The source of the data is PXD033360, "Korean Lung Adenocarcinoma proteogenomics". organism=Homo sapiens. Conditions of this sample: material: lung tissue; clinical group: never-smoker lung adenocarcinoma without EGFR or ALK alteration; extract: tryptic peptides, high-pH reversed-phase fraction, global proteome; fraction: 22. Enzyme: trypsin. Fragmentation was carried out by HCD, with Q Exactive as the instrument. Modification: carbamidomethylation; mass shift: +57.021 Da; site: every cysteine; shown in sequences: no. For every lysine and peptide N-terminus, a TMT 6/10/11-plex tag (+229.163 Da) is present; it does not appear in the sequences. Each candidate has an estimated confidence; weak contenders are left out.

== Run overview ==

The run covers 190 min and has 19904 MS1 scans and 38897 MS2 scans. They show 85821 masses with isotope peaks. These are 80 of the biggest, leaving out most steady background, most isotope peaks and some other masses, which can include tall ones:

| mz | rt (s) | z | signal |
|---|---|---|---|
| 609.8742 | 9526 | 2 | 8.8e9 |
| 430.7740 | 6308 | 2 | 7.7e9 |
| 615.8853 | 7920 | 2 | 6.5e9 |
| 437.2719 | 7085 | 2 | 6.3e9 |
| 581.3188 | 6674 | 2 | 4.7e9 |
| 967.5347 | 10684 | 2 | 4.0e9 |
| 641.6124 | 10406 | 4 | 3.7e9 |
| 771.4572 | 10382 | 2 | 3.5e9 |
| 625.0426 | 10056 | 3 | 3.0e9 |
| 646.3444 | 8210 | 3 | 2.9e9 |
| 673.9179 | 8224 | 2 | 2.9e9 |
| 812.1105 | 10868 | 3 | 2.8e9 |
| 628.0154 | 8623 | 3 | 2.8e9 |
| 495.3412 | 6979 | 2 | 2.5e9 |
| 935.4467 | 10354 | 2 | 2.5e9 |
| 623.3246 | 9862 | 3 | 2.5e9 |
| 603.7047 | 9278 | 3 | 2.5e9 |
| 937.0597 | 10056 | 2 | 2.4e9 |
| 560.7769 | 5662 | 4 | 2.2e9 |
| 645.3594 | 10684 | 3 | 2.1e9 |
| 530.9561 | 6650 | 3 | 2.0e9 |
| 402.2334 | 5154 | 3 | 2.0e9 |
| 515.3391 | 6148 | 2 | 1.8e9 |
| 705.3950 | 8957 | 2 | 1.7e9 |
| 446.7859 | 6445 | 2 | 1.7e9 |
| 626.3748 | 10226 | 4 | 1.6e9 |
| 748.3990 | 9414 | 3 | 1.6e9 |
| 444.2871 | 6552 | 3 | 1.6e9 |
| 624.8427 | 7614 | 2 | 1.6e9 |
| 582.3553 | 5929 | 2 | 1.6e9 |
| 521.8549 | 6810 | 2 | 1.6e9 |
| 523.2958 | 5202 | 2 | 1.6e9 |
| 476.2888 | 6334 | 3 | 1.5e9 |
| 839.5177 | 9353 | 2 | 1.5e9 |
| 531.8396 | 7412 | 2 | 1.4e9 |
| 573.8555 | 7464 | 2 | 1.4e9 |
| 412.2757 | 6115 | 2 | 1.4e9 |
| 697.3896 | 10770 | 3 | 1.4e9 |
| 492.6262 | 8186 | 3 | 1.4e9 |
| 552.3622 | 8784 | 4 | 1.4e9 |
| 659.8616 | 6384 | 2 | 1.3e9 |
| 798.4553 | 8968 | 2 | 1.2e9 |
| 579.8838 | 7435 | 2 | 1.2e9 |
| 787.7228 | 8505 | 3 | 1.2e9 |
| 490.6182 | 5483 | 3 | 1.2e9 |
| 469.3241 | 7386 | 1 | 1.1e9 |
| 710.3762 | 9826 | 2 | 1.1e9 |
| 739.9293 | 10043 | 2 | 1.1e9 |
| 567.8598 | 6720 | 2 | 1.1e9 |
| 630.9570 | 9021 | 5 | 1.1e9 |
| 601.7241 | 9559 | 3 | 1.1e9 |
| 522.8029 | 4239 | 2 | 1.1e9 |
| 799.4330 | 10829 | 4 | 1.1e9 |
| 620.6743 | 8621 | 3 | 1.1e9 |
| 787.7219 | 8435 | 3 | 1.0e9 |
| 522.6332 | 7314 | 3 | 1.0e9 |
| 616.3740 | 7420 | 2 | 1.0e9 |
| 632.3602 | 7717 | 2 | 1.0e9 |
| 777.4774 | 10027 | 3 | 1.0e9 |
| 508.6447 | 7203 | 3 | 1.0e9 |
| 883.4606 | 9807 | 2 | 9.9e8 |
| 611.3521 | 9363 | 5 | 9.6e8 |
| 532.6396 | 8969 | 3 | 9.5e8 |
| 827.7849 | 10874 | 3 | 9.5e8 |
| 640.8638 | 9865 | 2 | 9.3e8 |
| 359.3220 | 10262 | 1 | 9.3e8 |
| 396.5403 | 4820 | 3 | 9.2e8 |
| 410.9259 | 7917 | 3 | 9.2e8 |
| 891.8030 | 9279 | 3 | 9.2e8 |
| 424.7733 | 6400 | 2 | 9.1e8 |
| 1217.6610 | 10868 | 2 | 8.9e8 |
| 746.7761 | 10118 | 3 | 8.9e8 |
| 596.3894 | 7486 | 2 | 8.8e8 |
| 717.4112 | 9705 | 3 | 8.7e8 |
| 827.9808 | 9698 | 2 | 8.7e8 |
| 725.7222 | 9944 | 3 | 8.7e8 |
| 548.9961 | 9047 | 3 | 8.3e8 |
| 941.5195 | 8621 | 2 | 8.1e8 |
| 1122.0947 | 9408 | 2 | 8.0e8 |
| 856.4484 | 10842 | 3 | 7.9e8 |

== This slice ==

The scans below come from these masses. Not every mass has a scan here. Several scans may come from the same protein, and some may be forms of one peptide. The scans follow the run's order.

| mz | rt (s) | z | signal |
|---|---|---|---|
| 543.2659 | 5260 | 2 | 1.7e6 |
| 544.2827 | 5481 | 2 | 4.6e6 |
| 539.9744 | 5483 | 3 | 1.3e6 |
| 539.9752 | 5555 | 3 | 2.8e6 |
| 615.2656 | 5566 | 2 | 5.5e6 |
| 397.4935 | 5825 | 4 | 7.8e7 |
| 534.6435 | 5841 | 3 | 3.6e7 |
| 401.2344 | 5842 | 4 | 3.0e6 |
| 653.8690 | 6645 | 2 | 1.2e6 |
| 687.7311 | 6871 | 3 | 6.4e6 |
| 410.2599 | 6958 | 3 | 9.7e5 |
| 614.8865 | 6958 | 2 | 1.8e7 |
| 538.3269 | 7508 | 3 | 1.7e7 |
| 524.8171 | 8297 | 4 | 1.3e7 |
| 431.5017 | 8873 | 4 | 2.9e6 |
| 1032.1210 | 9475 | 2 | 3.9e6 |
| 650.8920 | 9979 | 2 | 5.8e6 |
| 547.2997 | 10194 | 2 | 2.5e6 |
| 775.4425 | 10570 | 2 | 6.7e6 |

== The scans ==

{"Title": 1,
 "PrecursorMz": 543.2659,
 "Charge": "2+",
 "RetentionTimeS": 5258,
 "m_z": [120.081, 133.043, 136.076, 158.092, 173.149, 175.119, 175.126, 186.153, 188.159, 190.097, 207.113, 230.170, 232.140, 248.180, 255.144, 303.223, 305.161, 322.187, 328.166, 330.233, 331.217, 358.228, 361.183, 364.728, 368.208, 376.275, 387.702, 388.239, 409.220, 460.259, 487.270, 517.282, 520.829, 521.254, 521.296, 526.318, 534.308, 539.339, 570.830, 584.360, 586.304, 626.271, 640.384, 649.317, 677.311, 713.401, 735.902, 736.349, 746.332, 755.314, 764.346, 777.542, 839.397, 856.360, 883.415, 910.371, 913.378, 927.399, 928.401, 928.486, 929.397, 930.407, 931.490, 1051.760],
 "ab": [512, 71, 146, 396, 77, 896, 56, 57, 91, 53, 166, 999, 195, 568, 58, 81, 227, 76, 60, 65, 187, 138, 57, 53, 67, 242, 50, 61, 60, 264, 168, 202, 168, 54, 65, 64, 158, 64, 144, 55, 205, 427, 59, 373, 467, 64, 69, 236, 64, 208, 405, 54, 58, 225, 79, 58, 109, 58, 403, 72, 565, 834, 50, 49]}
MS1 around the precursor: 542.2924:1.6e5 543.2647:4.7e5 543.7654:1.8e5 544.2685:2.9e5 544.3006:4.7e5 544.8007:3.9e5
Call: TEGCSFR (confidence 0.99)
From: Ribosomal protein eS27-like (RPS27L, Q71UM5) (or a close relative)
Fragment annotation: y1 (175.119), y2 (322.187), y3 (409.220), y5 (626.271), y6 (755.314), b1 (331.217), b2 (460.259), b3 (517.282), b4 (677.311), b5 (764.346), y1-NH3 (158.092), y2-NH3 (305.161), b5-H2O (746.332), a1 (303.223), a4 (649.317), a5 (736.349), immonium F (120.081), immonium C(cam) (133.043), cleaved tag (230.170)

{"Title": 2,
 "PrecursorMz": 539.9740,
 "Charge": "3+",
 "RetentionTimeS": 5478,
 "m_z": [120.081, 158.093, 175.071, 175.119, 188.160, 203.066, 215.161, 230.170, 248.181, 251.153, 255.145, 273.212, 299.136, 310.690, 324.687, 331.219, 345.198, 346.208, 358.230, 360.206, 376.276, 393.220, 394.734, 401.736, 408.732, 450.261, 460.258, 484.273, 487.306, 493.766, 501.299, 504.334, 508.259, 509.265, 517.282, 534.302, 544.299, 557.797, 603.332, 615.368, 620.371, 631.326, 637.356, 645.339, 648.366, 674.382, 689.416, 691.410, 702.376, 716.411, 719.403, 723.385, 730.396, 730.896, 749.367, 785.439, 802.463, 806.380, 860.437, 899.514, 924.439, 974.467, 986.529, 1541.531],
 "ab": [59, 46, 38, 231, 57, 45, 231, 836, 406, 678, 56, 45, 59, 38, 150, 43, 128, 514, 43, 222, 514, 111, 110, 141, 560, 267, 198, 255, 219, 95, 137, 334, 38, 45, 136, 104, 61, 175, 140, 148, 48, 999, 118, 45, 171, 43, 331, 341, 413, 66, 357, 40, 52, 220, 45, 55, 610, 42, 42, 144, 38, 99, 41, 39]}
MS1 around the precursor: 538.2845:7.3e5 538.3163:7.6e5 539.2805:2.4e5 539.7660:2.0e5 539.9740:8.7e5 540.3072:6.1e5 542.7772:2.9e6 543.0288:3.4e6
Call: RDFAPP[Oxidation]GQQK (confidence 0.90)
From: Voltage-gated monoatomic cation channel TMEM109 (TMEM109, Q9BVC6)
Fragment annotation: y1 (376.276), y2 (504.334), y4 (689.416), y5 (802.463), y5++ (401.736), y6 (899.514), y6++ (450.261), b2 (501.299), b2++ (251.153), b3 (648.366), b3++ (324.687), b4 (719.403), b4++ (360.206), b5++ (408.732), b7 (986.529), b7++ (493.766), b8++ (557.797), y2-NH3 (487.306), y3-NH3 (615.368), y5-NH3 (785.439), y5-NH3++ (393.220), b2-NH3 (484.273), b4-NH3 (702.376), a3 (620.371), a4 (691.410), parent-NH3+++ (534.302), P[Oxidation]GQ internal (299.136), immonium F (120.081), cleaved tag (230.170)

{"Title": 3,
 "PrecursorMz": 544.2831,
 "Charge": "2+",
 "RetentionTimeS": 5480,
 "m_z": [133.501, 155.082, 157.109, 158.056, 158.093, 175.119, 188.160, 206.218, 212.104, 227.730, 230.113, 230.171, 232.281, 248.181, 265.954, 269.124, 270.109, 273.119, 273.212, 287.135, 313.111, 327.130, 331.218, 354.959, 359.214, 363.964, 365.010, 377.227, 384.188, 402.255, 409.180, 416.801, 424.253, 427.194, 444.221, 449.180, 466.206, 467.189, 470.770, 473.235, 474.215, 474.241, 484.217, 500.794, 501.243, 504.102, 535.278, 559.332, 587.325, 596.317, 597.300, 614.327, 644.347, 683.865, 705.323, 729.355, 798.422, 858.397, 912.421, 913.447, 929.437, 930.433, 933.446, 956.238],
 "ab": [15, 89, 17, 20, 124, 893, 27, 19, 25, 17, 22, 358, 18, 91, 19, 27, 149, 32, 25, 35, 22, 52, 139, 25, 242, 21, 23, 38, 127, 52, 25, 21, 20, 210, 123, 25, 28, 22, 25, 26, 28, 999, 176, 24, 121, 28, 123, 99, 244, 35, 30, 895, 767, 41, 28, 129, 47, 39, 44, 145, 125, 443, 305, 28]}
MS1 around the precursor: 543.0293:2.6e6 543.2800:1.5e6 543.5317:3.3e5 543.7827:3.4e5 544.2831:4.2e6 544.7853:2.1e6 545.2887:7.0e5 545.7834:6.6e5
Call: EDLGPGDR (confidence 0.99)
From: Solute carrier family 38 member 10 (SLC38A10, Q9HBR0)
Fragment annotation: y1 (175.119), y4 (444.221), y5 (501.243), y6 (614.327), y7 (729.355), b1 (359.214), b2 (474.241), b3 (587.325), b4 (644.347), b6 (798.422), b7 (913.447), y1-H2O (157.109), y1-NH3 (158.093), y2-NH3 (273.119), y4-NH3 (427.194), y5-NH3 (484.217), y6-H2O (596.317), y6-NH3 (597.300), a1 (331.218), a3 (559.332), parent-H2O++ (535.278), GP internal (155.082), GPG internal (212.104), PGD internal (270.109), GPGD internal (327.130), cleaved tag (230.171)

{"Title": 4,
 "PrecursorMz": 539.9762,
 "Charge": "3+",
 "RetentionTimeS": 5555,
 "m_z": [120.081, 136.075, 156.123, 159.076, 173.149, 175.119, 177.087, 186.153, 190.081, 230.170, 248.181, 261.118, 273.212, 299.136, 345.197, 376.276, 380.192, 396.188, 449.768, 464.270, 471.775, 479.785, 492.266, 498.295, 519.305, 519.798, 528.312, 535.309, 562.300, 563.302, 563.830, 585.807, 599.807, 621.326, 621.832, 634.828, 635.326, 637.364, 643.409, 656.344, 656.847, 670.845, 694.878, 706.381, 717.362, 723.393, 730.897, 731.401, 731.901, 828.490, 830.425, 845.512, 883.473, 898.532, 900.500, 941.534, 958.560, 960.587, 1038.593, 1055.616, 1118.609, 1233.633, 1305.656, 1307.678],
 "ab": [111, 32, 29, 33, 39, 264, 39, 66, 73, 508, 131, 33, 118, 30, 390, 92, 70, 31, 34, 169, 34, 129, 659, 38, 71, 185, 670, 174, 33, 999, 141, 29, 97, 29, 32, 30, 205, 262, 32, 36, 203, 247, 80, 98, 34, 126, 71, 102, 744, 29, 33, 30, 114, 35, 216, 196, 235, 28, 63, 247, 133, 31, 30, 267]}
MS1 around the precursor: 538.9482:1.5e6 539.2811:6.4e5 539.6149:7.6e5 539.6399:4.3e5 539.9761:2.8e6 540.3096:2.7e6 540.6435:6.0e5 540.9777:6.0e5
Call: DFAPP[Oxidation]GQQKR (confidence 0.90)
From: Voltage-gated monoatomic cation channel TMEM109 (TMEM109, Q9BVC6)
Fragment annotation: y1 (175.119), y5 (845.512), y6 (958.560), y6++ (479.785), y7 (1055.616), y7++ (528.312), y8++ (563.830), y9++ (637.364), b1 (345.197), b2 (492.266), b3 (563.302), b6 (830.425), y3-NH3 (643.409), y5-NH3 (828.490), y6-NH3 (941.534), y7-NH3 (1038.593), y7-NH3++ (519.798), a2 (464.270), a3 (535.309), P[Oxidation]GQ internal (299.136), PP[Oxidation]GQ internal (396.188), immonium F (120.081), cleaved tag (230.170)

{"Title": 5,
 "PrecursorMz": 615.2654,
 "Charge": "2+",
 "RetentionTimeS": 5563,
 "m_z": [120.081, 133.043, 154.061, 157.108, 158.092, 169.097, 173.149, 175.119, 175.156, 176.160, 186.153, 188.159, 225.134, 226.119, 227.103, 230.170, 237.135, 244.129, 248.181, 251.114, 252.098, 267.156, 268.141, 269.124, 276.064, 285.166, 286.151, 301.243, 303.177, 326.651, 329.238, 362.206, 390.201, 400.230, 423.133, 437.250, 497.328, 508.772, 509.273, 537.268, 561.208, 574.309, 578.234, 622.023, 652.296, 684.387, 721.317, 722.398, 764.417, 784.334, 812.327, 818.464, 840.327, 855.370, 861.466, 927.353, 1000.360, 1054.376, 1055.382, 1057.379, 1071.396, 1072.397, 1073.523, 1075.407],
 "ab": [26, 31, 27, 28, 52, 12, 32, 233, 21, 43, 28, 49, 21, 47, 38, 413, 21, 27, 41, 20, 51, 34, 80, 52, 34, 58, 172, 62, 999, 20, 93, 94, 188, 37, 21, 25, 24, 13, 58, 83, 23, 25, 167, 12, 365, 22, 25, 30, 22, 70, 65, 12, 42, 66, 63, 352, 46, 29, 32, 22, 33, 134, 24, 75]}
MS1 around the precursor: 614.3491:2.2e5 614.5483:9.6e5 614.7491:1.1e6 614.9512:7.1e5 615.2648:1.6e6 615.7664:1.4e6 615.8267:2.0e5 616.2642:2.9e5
Call: CFDCDQR (confidence 0.99)
From: Arf-GAP domain and FG repeat-containing protein 1 (AGFG1, P52594)
Fragment annotation: y1 (175.119), y2 (303.177), y4 (578.234), y6 (840.327), b1 (390.201), b2 (537.268), b3 (652.296), b4 (812.327), b5 (927.353), y1-H2O (157.108), y1-NH3 (158.092), y2-H2O (285.166), y2-NH3 (286.151), y4-NH3 (561.208), a1 (362.206), a2 (509.273), a4 (784.334), DC internal (276.064), FDC internal (423.133), immonium F (120.081), immonium C(cam) (133.043), cleaved tag (230.170)

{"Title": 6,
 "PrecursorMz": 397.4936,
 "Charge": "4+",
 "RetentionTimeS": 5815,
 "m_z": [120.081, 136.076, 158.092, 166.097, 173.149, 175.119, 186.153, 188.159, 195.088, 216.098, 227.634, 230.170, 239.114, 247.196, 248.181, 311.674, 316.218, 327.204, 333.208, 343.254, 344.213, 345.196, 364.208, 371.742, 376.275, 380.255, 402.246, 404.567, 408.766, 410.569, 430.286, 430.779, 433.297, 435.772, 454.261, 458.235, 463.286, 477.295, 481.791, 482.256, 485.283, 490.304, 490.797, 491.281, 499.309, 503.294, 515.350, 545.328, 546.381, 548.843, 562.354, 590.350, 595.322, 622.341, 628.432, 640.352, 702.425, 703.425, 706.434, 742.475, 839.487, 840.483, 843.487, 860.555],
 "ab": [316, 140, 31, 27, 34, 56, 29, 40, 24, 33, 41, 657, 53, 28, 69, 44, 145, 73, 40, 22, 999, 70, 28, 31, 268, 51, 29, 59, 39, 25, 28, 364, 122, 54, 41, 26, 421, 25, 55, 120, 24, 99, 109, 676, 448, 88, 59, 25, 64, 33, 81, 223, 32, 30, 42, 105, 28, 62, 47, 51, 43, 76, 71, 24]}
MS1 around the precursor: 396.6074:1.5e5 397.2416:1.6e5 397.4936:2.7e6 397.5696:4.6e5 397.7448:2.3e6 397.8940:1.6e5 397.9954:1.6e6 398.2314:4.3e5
Call: NFVHTNLRK (confidence 0.99)
From: Large ribosomal subunit protein uL4 (RPL4, P36578)
Fragment annotation: y1 (376.275), y4++ (380.255), y5 (860.555), y5++ (430.779), y6++ (499.309), y6+++ (333.208), y7++ (548.843), b1 (344.213), b2 (491.281), b3 (590.350), b4++ (364.208), b8+++ (404.567), y2-NH3 (515.350), y3-NH3 (628.432), y4-NH3 (742.475), y4-NH3++ (371.742), y6-H2O++ (490.304), y6-NH3++ (490.797), a1 (316.218), a2 (463.286), a3 (562.354), TN internal (216.098), HT internal (239.114), TNLR internal (485.283), immonium F (120.081), cleaved tag (230.170)

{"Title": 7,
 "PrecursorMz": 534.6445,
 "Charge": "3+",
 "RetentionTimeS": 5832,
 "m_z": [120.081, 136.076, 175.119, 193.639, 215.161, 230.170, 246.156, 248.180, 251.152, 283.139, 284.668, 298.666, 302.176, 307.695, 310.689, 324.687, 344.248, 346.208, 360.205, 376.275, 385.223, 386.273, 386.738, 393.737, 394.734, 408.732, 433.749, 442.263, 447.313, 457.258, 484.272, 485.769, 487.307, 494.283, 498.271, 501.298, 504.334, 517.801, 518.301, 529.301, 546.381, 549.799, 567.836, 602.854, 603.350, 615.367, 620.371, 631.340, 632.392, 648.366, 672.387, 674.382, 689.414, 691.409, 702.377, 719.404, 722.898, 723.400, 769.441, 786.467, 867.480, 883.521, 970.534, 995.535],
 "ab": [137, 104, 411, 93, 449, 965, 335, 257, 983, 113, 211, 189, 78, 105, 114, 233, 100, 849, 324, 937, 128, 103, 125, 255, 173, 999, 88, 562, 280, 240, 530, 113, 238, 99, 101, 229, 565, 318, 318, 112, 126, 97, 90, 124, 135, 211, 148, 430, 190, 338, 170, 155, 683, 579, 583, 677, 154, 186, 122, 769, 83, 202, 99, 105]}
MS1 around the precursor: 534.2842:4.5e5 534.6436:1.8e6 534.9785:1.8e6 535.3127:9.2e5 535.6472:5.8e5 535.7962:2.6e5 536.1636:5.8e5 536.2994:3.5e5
Relative to scan 2, the neutral mass is about 15.99 Da lighter. Recurring here: scan 2's b3, b3++, b4, b4++, b5++, y1, y2 and y4. Shifted by that mass, divided by the ion's charge: scan 2's b7 to 970.534, b7++ to 485.769, b8++ to 549.799, y5 to 786.467, y5++ to 393.737.
Call: RDFAPPGQQK (confidence 0.99)
From: Voltage-gated monoatomic cation channel TMEM109 (TMEM109, Q9BVC6)
Fragment annotation: y1 (376.275), y2 (504.334), y3 (632.392), y4 (689.414), y5 (786.467), y5++ (393.737), y6 (883.521), y6++ (442.263), b1 (386.273), b1++ (193.639), b2 (501.298), b2++ (251.152), b3 (648.366), b3++ (324.687), b4 (719.404), b4++ (360.205), b5++ (408.732), b6++ (457.258), b7 (970.534), b7++ (485.769), b8++ (549.799), y2-NH3 (487.307), y3-NH3 (615.367), y4-NH3 (672.387), y5-NH3 (769.441), y5-NH3++ (385.223), y6-NH3++ (433.749), b2-NH3 (484.272), b3-NH3 (631.340), b4-NH3 (702.377), a3 (620.371), a4 (691.409), PGQ internal (283.139), immonium F (120.081), cleaved tag (230.170)

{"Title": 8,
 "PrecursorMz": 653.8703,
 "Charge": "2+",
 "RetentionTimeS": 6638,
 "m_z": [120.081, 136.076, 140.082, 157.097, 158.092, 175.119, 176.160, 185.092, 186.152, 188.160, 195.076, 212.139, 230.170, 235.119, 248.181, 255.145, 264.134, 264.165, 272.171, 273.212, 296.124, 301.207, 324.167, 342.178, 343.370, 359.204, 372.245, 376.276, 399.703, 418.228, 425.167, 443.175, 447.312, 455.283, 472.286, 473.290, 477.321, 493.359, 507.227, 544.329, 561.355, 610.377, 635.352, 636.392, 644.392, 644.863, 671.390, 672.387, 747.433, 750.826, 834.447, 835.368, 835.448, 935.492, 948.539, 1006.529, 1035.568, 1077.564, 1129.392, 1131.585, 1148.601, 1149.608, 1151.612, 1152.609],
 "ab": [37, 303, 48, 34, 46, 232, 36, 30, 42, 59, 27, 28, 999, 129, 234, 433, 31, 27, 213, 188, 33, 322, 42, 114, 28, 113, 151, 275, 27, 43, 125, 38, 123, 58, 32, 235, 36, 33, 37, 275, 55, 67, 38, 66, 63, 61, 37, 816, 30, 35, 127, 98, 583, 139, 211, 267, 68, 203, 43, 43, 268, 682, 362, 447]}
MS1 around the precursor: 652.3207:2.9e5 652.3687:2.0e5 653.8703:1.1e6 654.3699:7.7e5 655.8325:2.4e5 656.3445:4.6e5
Call: AATAQYLSPR (confidence 0.99)
From: Serine/threonine-protein kinase 11-interacting protein (STK11IP, Q8N1F8)
Fragment annotation: y1 (175.119), y2 (272.171), y3 (359.204), y4 (472.286), y5 (635.352), y7 (834.447), y8 (935.492), y9 (1006.529), b1 (301.207), b2 (372.245), b3 (473.290), b4 (544.329), b5 (672.387), b6 (835.448), b7 (948.539), b8 (1035.568), y1-NH3 (158.092), y2-NH3 (255.145), y3-NH3 (342.178), b3-H2O (455.283), a1 (273.212), a5 (644.392), parent-H2O++ (644.863), SP-CO internal (157.097), SP internal (185.092), immonium Y (136.076), cleaved tag (230.170)

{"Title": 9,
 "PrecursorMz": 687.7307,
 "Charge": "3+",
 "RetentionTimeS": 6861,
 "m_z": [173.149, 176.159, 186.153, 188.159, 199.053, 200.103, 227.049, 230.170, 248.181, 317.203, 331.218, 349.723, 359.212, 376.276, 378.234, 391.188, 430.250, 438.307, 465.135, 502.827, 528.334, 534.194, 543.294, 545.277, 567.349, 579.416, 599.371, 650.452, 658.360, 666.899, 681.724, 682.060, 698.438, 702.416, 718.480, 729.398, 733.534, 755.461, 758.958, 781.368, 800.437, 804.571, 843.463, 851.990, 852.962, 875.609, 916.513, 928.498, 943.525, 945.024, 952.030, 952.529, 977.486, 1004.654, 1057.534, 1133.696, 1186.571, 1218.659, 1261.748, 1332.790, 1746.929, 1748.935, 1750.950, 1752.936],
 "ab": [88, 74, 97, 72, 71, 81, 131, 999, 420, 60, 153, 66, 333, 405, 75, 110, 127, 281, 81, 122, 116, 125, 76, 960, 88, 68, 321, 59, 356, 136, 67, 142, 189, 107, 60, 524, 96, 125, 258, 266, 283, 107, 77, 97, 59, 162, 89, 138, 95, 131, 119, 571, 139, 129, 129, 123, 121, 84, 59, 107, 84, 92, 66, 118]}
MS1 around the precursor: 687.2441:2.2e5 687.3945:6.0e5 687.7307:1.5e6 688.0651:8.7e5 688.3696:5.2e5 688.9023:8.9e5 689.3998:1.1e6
Call: EADLAAQEEAAKK (confidence 0.99)
From: Large ribosomal subunit protein uL11m (MRPL11, Q9Y3B7)
Fragment annotation: y1 (376.276), y2 (733.534), y3 (804.571), y4 (875.609), y4++ (438.307), y5 (1004.654), y5++ (502.827), y6 (1133.696), y6++ (567.349), y7 (1261.748), y8 (1332.790), y8++ (666.899), y9++ (702.416), y10++ (758.958), y12++ (851.990), b1 (359.212), b2 (430.250), b3 (545.277), b4 (658.360), b5 (729.398), b6 (800.437), b7 (928.498), b8 (1057.534), b9 (1186.571), b12++ (843.463), a1 (331.218), parent-H2O+++ (681.724), parent-NH3+++ (682.060), AQ internal (200.103), cleaved tag (230.170)

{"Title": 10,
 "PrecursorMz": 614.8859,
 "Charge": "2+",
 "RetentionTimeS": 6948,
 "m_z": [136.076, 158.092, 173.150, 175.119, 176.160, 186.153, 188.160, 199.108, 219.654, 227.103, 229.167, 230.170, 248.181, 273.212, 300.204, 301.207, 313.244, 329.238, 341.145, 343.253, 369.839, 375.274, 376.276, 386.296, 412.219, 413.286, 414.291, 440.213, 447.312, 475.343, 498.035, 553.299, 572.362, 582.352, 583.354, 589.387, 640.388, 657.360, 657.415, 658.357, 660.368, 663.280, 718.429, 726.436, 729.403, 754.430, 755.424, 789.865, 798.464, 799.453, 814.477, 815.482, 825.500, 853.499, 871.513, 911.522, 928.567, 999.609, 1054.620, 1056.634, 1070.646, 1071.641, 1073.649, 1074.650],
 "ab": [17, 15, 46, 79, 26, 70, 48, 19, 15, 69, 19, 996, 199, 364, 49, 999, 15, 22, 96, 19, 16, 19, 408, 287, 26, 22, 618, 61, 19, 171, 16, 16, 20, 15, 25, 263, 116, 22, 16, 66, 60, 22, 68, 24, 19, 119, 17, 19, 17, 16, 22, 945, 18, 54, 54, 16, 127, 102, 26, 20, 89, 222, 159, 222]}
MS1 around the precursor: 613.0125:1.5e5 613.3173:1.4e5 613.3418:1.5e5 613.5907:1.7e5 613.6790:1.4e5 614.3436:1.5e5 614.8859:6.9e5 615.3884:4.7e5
Call: ALPENVK (confidence 0.99)
From: MORC family CW-type zinc finger protein 1 (MORC1, Q86VD1) (or a close relative)
Fragment annotation: y1 (376.276), y2 (475.343), y3 (589.387), y4 (718.429), y5 (815.482), y6 (928.567), b1 (301.207), b2 (414.291), b4 (640.388), b5 (754.430), b6 (853.499), y3-NH3 (572.362), a1 (273.212), a2 (386.296), a5 (726.436), a6 (825.500), PE-CO internal (199.108), PE internal (227.103), PEN internal (341.145), PENV internal (440.213), cleaved tag (230.170)

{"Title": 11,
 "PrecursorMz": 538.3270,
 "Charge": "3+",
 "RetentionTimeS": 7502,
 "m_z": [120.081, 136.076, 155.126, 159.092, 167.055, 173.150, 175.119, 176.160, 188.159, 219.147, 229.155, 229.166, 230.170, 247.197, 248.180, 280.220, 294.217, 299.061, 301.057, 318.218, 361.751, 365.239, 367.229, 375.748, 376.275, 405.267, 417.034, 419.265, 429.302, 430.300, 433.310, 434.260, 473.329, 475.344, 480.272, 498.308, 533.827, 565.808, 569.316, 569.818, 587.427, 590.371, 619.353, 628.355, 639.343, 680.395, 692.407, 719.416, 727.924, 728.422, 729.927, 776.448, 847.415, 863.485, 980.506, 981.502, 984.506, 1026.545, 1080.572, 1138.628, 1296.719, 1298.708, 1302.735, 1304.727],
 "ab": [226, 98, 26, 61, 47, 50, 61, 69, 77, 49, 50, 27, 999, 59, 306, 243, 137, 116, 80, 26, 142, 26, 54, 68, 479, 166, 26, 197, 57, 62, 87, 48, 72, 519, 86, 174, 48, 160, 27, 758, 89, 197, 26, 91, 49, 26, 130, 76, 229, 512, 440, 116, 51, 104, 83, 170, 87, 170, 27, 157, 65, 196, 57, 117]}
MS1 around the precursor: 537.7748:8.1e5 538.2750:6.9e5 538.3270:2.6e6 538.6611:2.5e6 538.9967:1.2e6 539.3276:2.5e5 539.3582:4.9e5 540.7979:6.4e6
Call: KYSWDVK (confidence 0.99)
From: Pseudouridine-5'-phosphatase (PUDP, Q08623)
Fragment annotation: y1 (376.275), y2 (475.344), y3 (590.371), y4 (776.448), y5 (863.485), y6 (1026.545), b1 (587.427), b1++ (294.217), b2++ (375.748), b3++ (419.265), b5 (1138.628), b5++ (569.818), b6++ (619.353), immonium Y (136.076), immonium W (159.092), cleaved tag (230.170)

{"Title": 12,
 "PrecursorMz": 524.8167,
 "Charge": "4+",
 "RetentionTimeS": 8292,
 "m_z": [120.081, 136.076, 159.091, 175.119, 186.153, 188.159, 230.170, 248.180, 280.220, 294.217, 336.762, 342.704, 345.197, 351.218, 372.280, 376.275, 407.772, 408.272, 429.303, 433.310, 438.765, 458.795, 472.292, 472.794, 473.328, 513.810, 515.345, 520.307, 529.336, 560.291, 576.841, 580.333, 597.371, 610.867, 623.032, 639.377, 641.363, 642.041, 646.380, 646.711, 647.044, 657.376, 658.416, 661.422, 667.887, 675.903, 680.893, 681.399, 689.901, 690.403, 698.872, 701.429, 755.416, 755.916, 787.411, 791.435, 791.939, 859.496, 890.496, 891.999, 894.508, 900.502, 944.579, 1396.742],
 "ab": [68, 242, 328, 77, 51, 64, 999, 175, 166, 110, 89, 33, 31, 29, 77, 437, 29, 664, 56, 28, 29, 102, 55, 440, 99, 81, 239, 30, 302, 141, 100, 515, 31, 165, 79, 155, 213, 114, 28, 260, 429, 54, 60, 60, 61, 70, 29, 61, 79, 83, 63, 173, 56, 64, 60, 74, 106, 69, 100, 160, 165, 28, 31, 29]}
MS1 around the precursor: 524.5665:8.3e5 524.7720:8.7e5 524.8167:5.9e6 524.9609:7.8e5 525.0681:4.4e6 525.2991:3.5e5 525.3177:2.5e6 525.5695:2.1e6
Call: KLDELYGTWRK (confidence 0.99)
From: Large ribosomal subunit protein uL4 (RPL4, P36578)
Fragment annotation: y1 (376.275), y5++ (438.765), y7++ (576.841), y8++ (641.363), y9 (1396.742), y9++ (698.872), y10++ (755.416), b1++ (294.217), b3++ (408.272), b4 (944.579), b4++ (472.794), b5++ (529.336), b6++ (610.867), b7++ (639.377), b8++ (689.901), y2-NH3 (515.345), y3-NH3 (701.429), y3-NH3++ (351.218), y5-NH3 (859.496), b8-H2O++ (680.893), immonium Y (136.076), immonium W (159.091), cleaved tag (230.170), b8++ iso1 (690.403), y10++ iso1 (755.916)

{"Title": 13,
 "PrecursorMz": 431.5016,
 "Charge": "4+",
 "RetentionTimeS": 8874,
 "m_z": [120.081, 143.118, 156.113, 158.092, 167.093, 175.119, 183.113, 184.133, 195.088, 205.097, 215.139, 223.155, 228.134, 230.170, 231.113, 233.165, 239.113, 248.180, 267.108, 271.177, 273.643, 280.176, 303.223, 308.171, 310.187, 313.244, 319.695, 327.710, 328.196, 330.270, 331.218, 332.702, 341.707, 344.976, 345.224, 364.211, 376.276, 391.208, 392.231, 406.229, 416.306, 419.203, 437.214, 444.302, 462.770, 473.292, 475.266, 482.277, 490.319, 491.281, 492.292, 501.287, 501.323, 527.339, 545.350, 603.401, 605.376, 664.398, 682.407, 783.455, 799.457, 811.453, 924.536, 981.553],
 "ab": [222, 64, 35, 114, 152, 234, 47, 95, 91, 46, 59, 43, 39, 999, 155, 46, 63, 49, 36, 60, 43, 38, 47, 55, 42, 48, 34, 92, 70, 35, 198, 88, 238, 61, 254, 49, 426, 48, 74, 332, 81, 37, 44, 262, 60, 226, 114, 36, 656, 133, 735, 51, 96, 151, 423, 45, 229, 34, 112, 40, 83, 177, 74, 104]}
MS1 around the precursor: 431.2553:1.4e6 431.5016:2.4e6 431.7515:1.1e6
Call: TLTHEIGHIFGLR (confidence 0.99)
From: Archaemetzincin-2 (AMZ2, Q86W34)
Fragment annotation: y1 (175.119), y3 (345.224), y4 (492.292), y5 (605.376), y7 (799.457), b1 (331.218), b2 (444.302), b3 (545.350), b4 (682.407), b4++ (341.707), b5 (811.453), b5++ (406.229), b6 (924.536), b6++ (462.770), b7 (981.553), b7++ (491.281), y1-NH3 (158.092), y2-NH3 (271.177), y3-NH3 (328.196), y4-NH3 (475.266), b3-H2O (527.339), b4-H2O (664.398), b4-H2O++ (332.702), b7-H2O++ (482.277), a1 (303.223), a2 (416.306), a5 (783.455), GH-CO internal (167.093), GH internal (195.088), FG internal (205.097), LT internal (215.139), TH internal (239.113), HE internal (267.108), IGH internal (308.171), HEIG internal (437.214), immonium F (120.081), cleaved tag (230.170)

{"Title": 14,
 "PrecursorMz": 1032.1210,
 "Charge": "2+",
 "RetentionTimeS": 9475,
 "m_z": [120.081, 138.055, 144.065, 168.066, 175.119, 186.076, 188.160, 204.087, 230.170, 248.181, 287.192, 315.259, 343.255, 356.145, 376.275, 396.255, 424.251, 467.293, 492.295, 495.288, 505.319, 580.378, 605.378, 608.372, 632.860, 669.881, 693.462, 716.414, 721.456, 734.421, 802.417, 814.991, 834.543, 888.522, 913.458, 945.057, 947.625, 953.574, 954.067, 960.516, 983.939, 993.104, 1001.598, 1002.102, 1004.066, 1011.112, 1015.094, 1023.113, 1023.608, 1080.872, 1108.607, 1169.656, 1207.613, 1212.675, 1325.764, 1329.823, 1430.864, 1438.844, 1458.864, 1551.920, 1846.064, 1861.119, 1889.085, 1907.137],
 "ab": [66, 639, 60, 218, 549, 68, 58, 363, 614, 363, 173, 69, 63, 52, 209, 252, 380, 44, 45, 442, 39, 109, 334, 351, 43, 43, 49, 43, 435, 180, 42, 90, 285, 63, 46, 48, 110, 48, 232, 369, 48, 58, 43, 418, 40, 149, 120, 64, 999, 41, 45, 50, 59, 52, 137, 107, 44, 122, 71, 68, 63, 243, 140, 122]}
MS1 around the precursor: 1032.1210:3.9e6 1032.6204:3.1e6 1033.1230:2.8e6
Call: GHALLILRPEELGFLR (confidence 0.99)
From: ATP-dependent RNA helicase DDX18 (DDX18, Q9NVP1)
Fragment annotation: y1 (175.119), y4 (492.295), y5 (605.378), y6 (734.421), y8 (960.516), b1 (287.192), b2 (424.251), b3 (495.288), b4 (608.372), b5 (721.456), b6 (834.543), b7 (947.625), b10 (1329.823), b11 (1458.864), b13++ (814.991), b14++ (888.522), b15++ (945.057), y6-H2O (716.414), y10-NH3 (1212.675), y11-NH3 (1325.764), y12-NH3 (1438.844), y13-NH3 (1551.920), a2 (396.255), a3 (467.293), a4 (580.378), a5 (693.462), a11 (1430.864), parent-H2O++ (1023.113), parent-NH3++ (1023.608), PEE internal (356.145), immonium F (120.081), cleaved tag (230.170)

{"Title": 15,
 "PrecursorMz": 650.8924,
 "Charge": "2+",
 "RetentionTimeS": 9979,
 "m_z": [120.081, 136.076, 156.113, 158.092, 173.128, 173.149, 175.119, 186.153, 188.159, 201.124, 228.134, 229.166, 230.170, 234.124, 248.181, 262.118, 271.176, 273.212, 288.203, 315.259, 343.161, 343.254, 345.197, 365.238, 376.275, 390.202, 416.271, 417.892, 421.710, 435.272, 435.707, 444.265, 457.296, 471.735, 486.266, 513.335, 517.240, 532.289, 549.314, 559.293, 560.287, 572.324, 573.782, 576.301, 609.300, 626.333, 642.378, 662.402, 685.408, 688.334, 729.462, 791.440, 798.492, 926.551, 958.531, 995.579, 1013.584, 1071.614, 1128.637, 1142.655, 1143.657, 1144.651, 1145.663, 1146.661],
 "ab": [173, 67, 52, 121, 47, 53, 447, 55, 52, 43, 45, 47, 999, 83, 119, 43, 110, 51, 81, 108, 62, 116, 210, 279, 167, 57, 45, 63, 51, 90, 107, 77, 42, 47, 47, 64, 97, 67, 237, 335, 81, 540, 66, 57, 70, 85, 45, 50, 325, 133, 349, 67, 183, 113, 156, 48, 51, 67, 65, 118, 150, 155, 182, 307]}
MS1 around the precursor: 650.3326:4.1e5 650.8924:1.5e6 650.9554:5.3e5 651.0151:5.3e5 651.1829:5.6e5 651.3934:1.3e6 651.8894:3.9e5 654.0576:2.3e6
Call: INDLLQSLR (confidence 0.99)
From: Far upstream element-binding protein 2 (KHSRP, Q92945)
Fragment annotation: y1 (175.119), y2 (288.203), y6 (729.462), y6++ (365.238), y8 (958.531), b1 (343.254), b2 (457.296), b3 (572.324), b4 (685.408), b5 (798.492), b6 (926.551), b7 (1013.584), y1-NH3 (158.092), y2-NH3 (271.176), y4-NH3 (486.266), b7-H2O (995.579), a1 (315.259), parent-NH3++ (642.378), NDL internal (343.161), cleaved tag (230.170)

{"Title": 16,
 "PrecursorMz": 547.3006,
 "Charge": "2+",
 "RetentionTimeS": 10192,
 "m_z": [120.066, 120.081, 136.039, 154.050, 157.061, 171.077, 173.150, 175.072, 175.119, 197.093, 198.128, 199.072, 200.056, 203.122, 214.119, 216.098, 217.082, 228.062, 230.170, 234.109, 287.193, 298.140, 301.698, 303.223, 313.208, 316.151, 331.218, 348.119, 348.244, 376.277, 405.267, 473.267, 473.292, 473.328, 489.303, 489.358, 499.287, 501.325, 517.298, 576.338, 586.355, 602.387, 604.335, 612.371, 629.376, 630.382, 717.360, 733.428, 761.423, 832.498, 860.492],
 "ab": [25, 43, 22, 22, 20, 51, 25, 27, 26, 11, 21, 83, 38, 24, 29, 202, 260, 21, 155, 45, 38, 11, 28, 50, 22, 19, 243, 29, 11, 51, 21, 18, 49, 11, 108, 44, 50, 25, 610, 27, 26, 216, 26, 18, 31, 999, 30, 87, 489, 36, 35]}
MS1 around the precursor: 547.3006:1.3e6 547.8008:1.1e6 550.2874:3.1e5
Call: TWLMVNT (confidence 0.98)
From: Endoplasmic reticulum aminopeptidase 2 (ERAP2, Q6P179)
Fragment annotation: y1 (120.066), y2 (234.109), b1 (331.218), b2 (517.298), b3 (630.382), b4 (761.423), b5 (860.492), y2-H2O (216.098), y2-NH3 (217.082), y3-NH3 (316.151), b2-H2O (499.287), b3-H2O (612.371), a1 (303.223), a2 (489.303), a3 (602.387), a4 (733.428), a5 (832.498), VN internal (214.119), cleaved tag (230.170)

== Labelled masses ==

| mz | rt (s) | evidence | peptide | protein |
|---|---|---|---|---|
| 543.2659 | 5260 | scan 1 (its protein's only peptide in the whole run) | TEGCSFR | RPS27L (or a close relative) (rests on one peptide) |
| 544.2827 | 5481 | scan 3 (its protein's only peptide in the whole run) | EDLGPGDR | SLC38A10 (rests on one peptide) |
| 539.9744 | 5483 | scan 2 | RDFAPP[Oxidation]GQQK | TMEM109 |
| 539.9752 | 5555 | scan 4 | DFAPP[Oxidation]GQQKR | TMEM109 |
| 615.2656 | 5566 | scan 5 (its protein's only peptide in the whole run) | CFDCDQR | AGFG1 (rests on one peptide) |
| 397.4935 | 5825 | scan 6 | NFVHTNLRK | RPL4 |
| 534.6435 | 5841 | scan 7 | RDFAPPGQQK | TMEM109 |
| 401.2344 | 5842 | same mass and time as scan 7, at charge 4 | RDFAPPGQQK | TMEM109 |
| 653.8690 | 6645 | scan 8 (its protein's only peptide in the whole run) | AATAQYLSPR | STK11IP (rests on one peptide) |
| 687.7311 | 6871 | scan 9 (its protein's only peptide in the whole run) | EADLAAQEEAAKK | MRPL11 (rests on one peptide) |
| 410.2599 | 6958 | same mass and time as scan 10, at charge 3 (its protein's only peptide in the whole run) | ALPENVK | MORC1 (or a close relative) (rests on one peptide) |
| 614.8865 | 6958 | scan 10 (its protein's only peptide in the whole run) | ALPENVK | MORC1 (or a close relative) (rests on one peptide) |
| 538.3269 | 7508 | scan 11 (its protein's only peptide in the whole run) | KYSWDVK | PUDP (rests on one peptide) |
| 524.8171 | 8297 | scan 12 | KLDELYGTWRK | RPL4 |
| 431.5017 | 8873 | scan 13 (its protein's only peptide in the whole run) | TLTHEIGHIFGLR | AMZ2 (rests on one peptide) |
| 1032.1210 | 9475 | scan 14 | GHALLILRPEELGFLR | DDX18 |
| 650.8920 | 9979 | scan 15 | INDLLQSLR | KHSRP |
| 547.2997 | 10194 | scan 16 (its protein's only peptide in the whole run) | TWLMVNT | ERAP2 (rests on one peptide) |
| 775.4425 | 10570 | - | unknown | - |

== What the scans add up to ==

- Scans 2, 4 and 7: 2 peptides of Voltage-gated monoatomic cation channel TMEM109 (TMEM109, Q9BVC6). These scans cover residues 37-47 of its 243 residues.
- Scans 6 and 12: 2 peptides of Large ribosomal subunit protein uL4 (RPL4, P36578). These scans cover residues 38-46 and 259-269 of its 427 residues.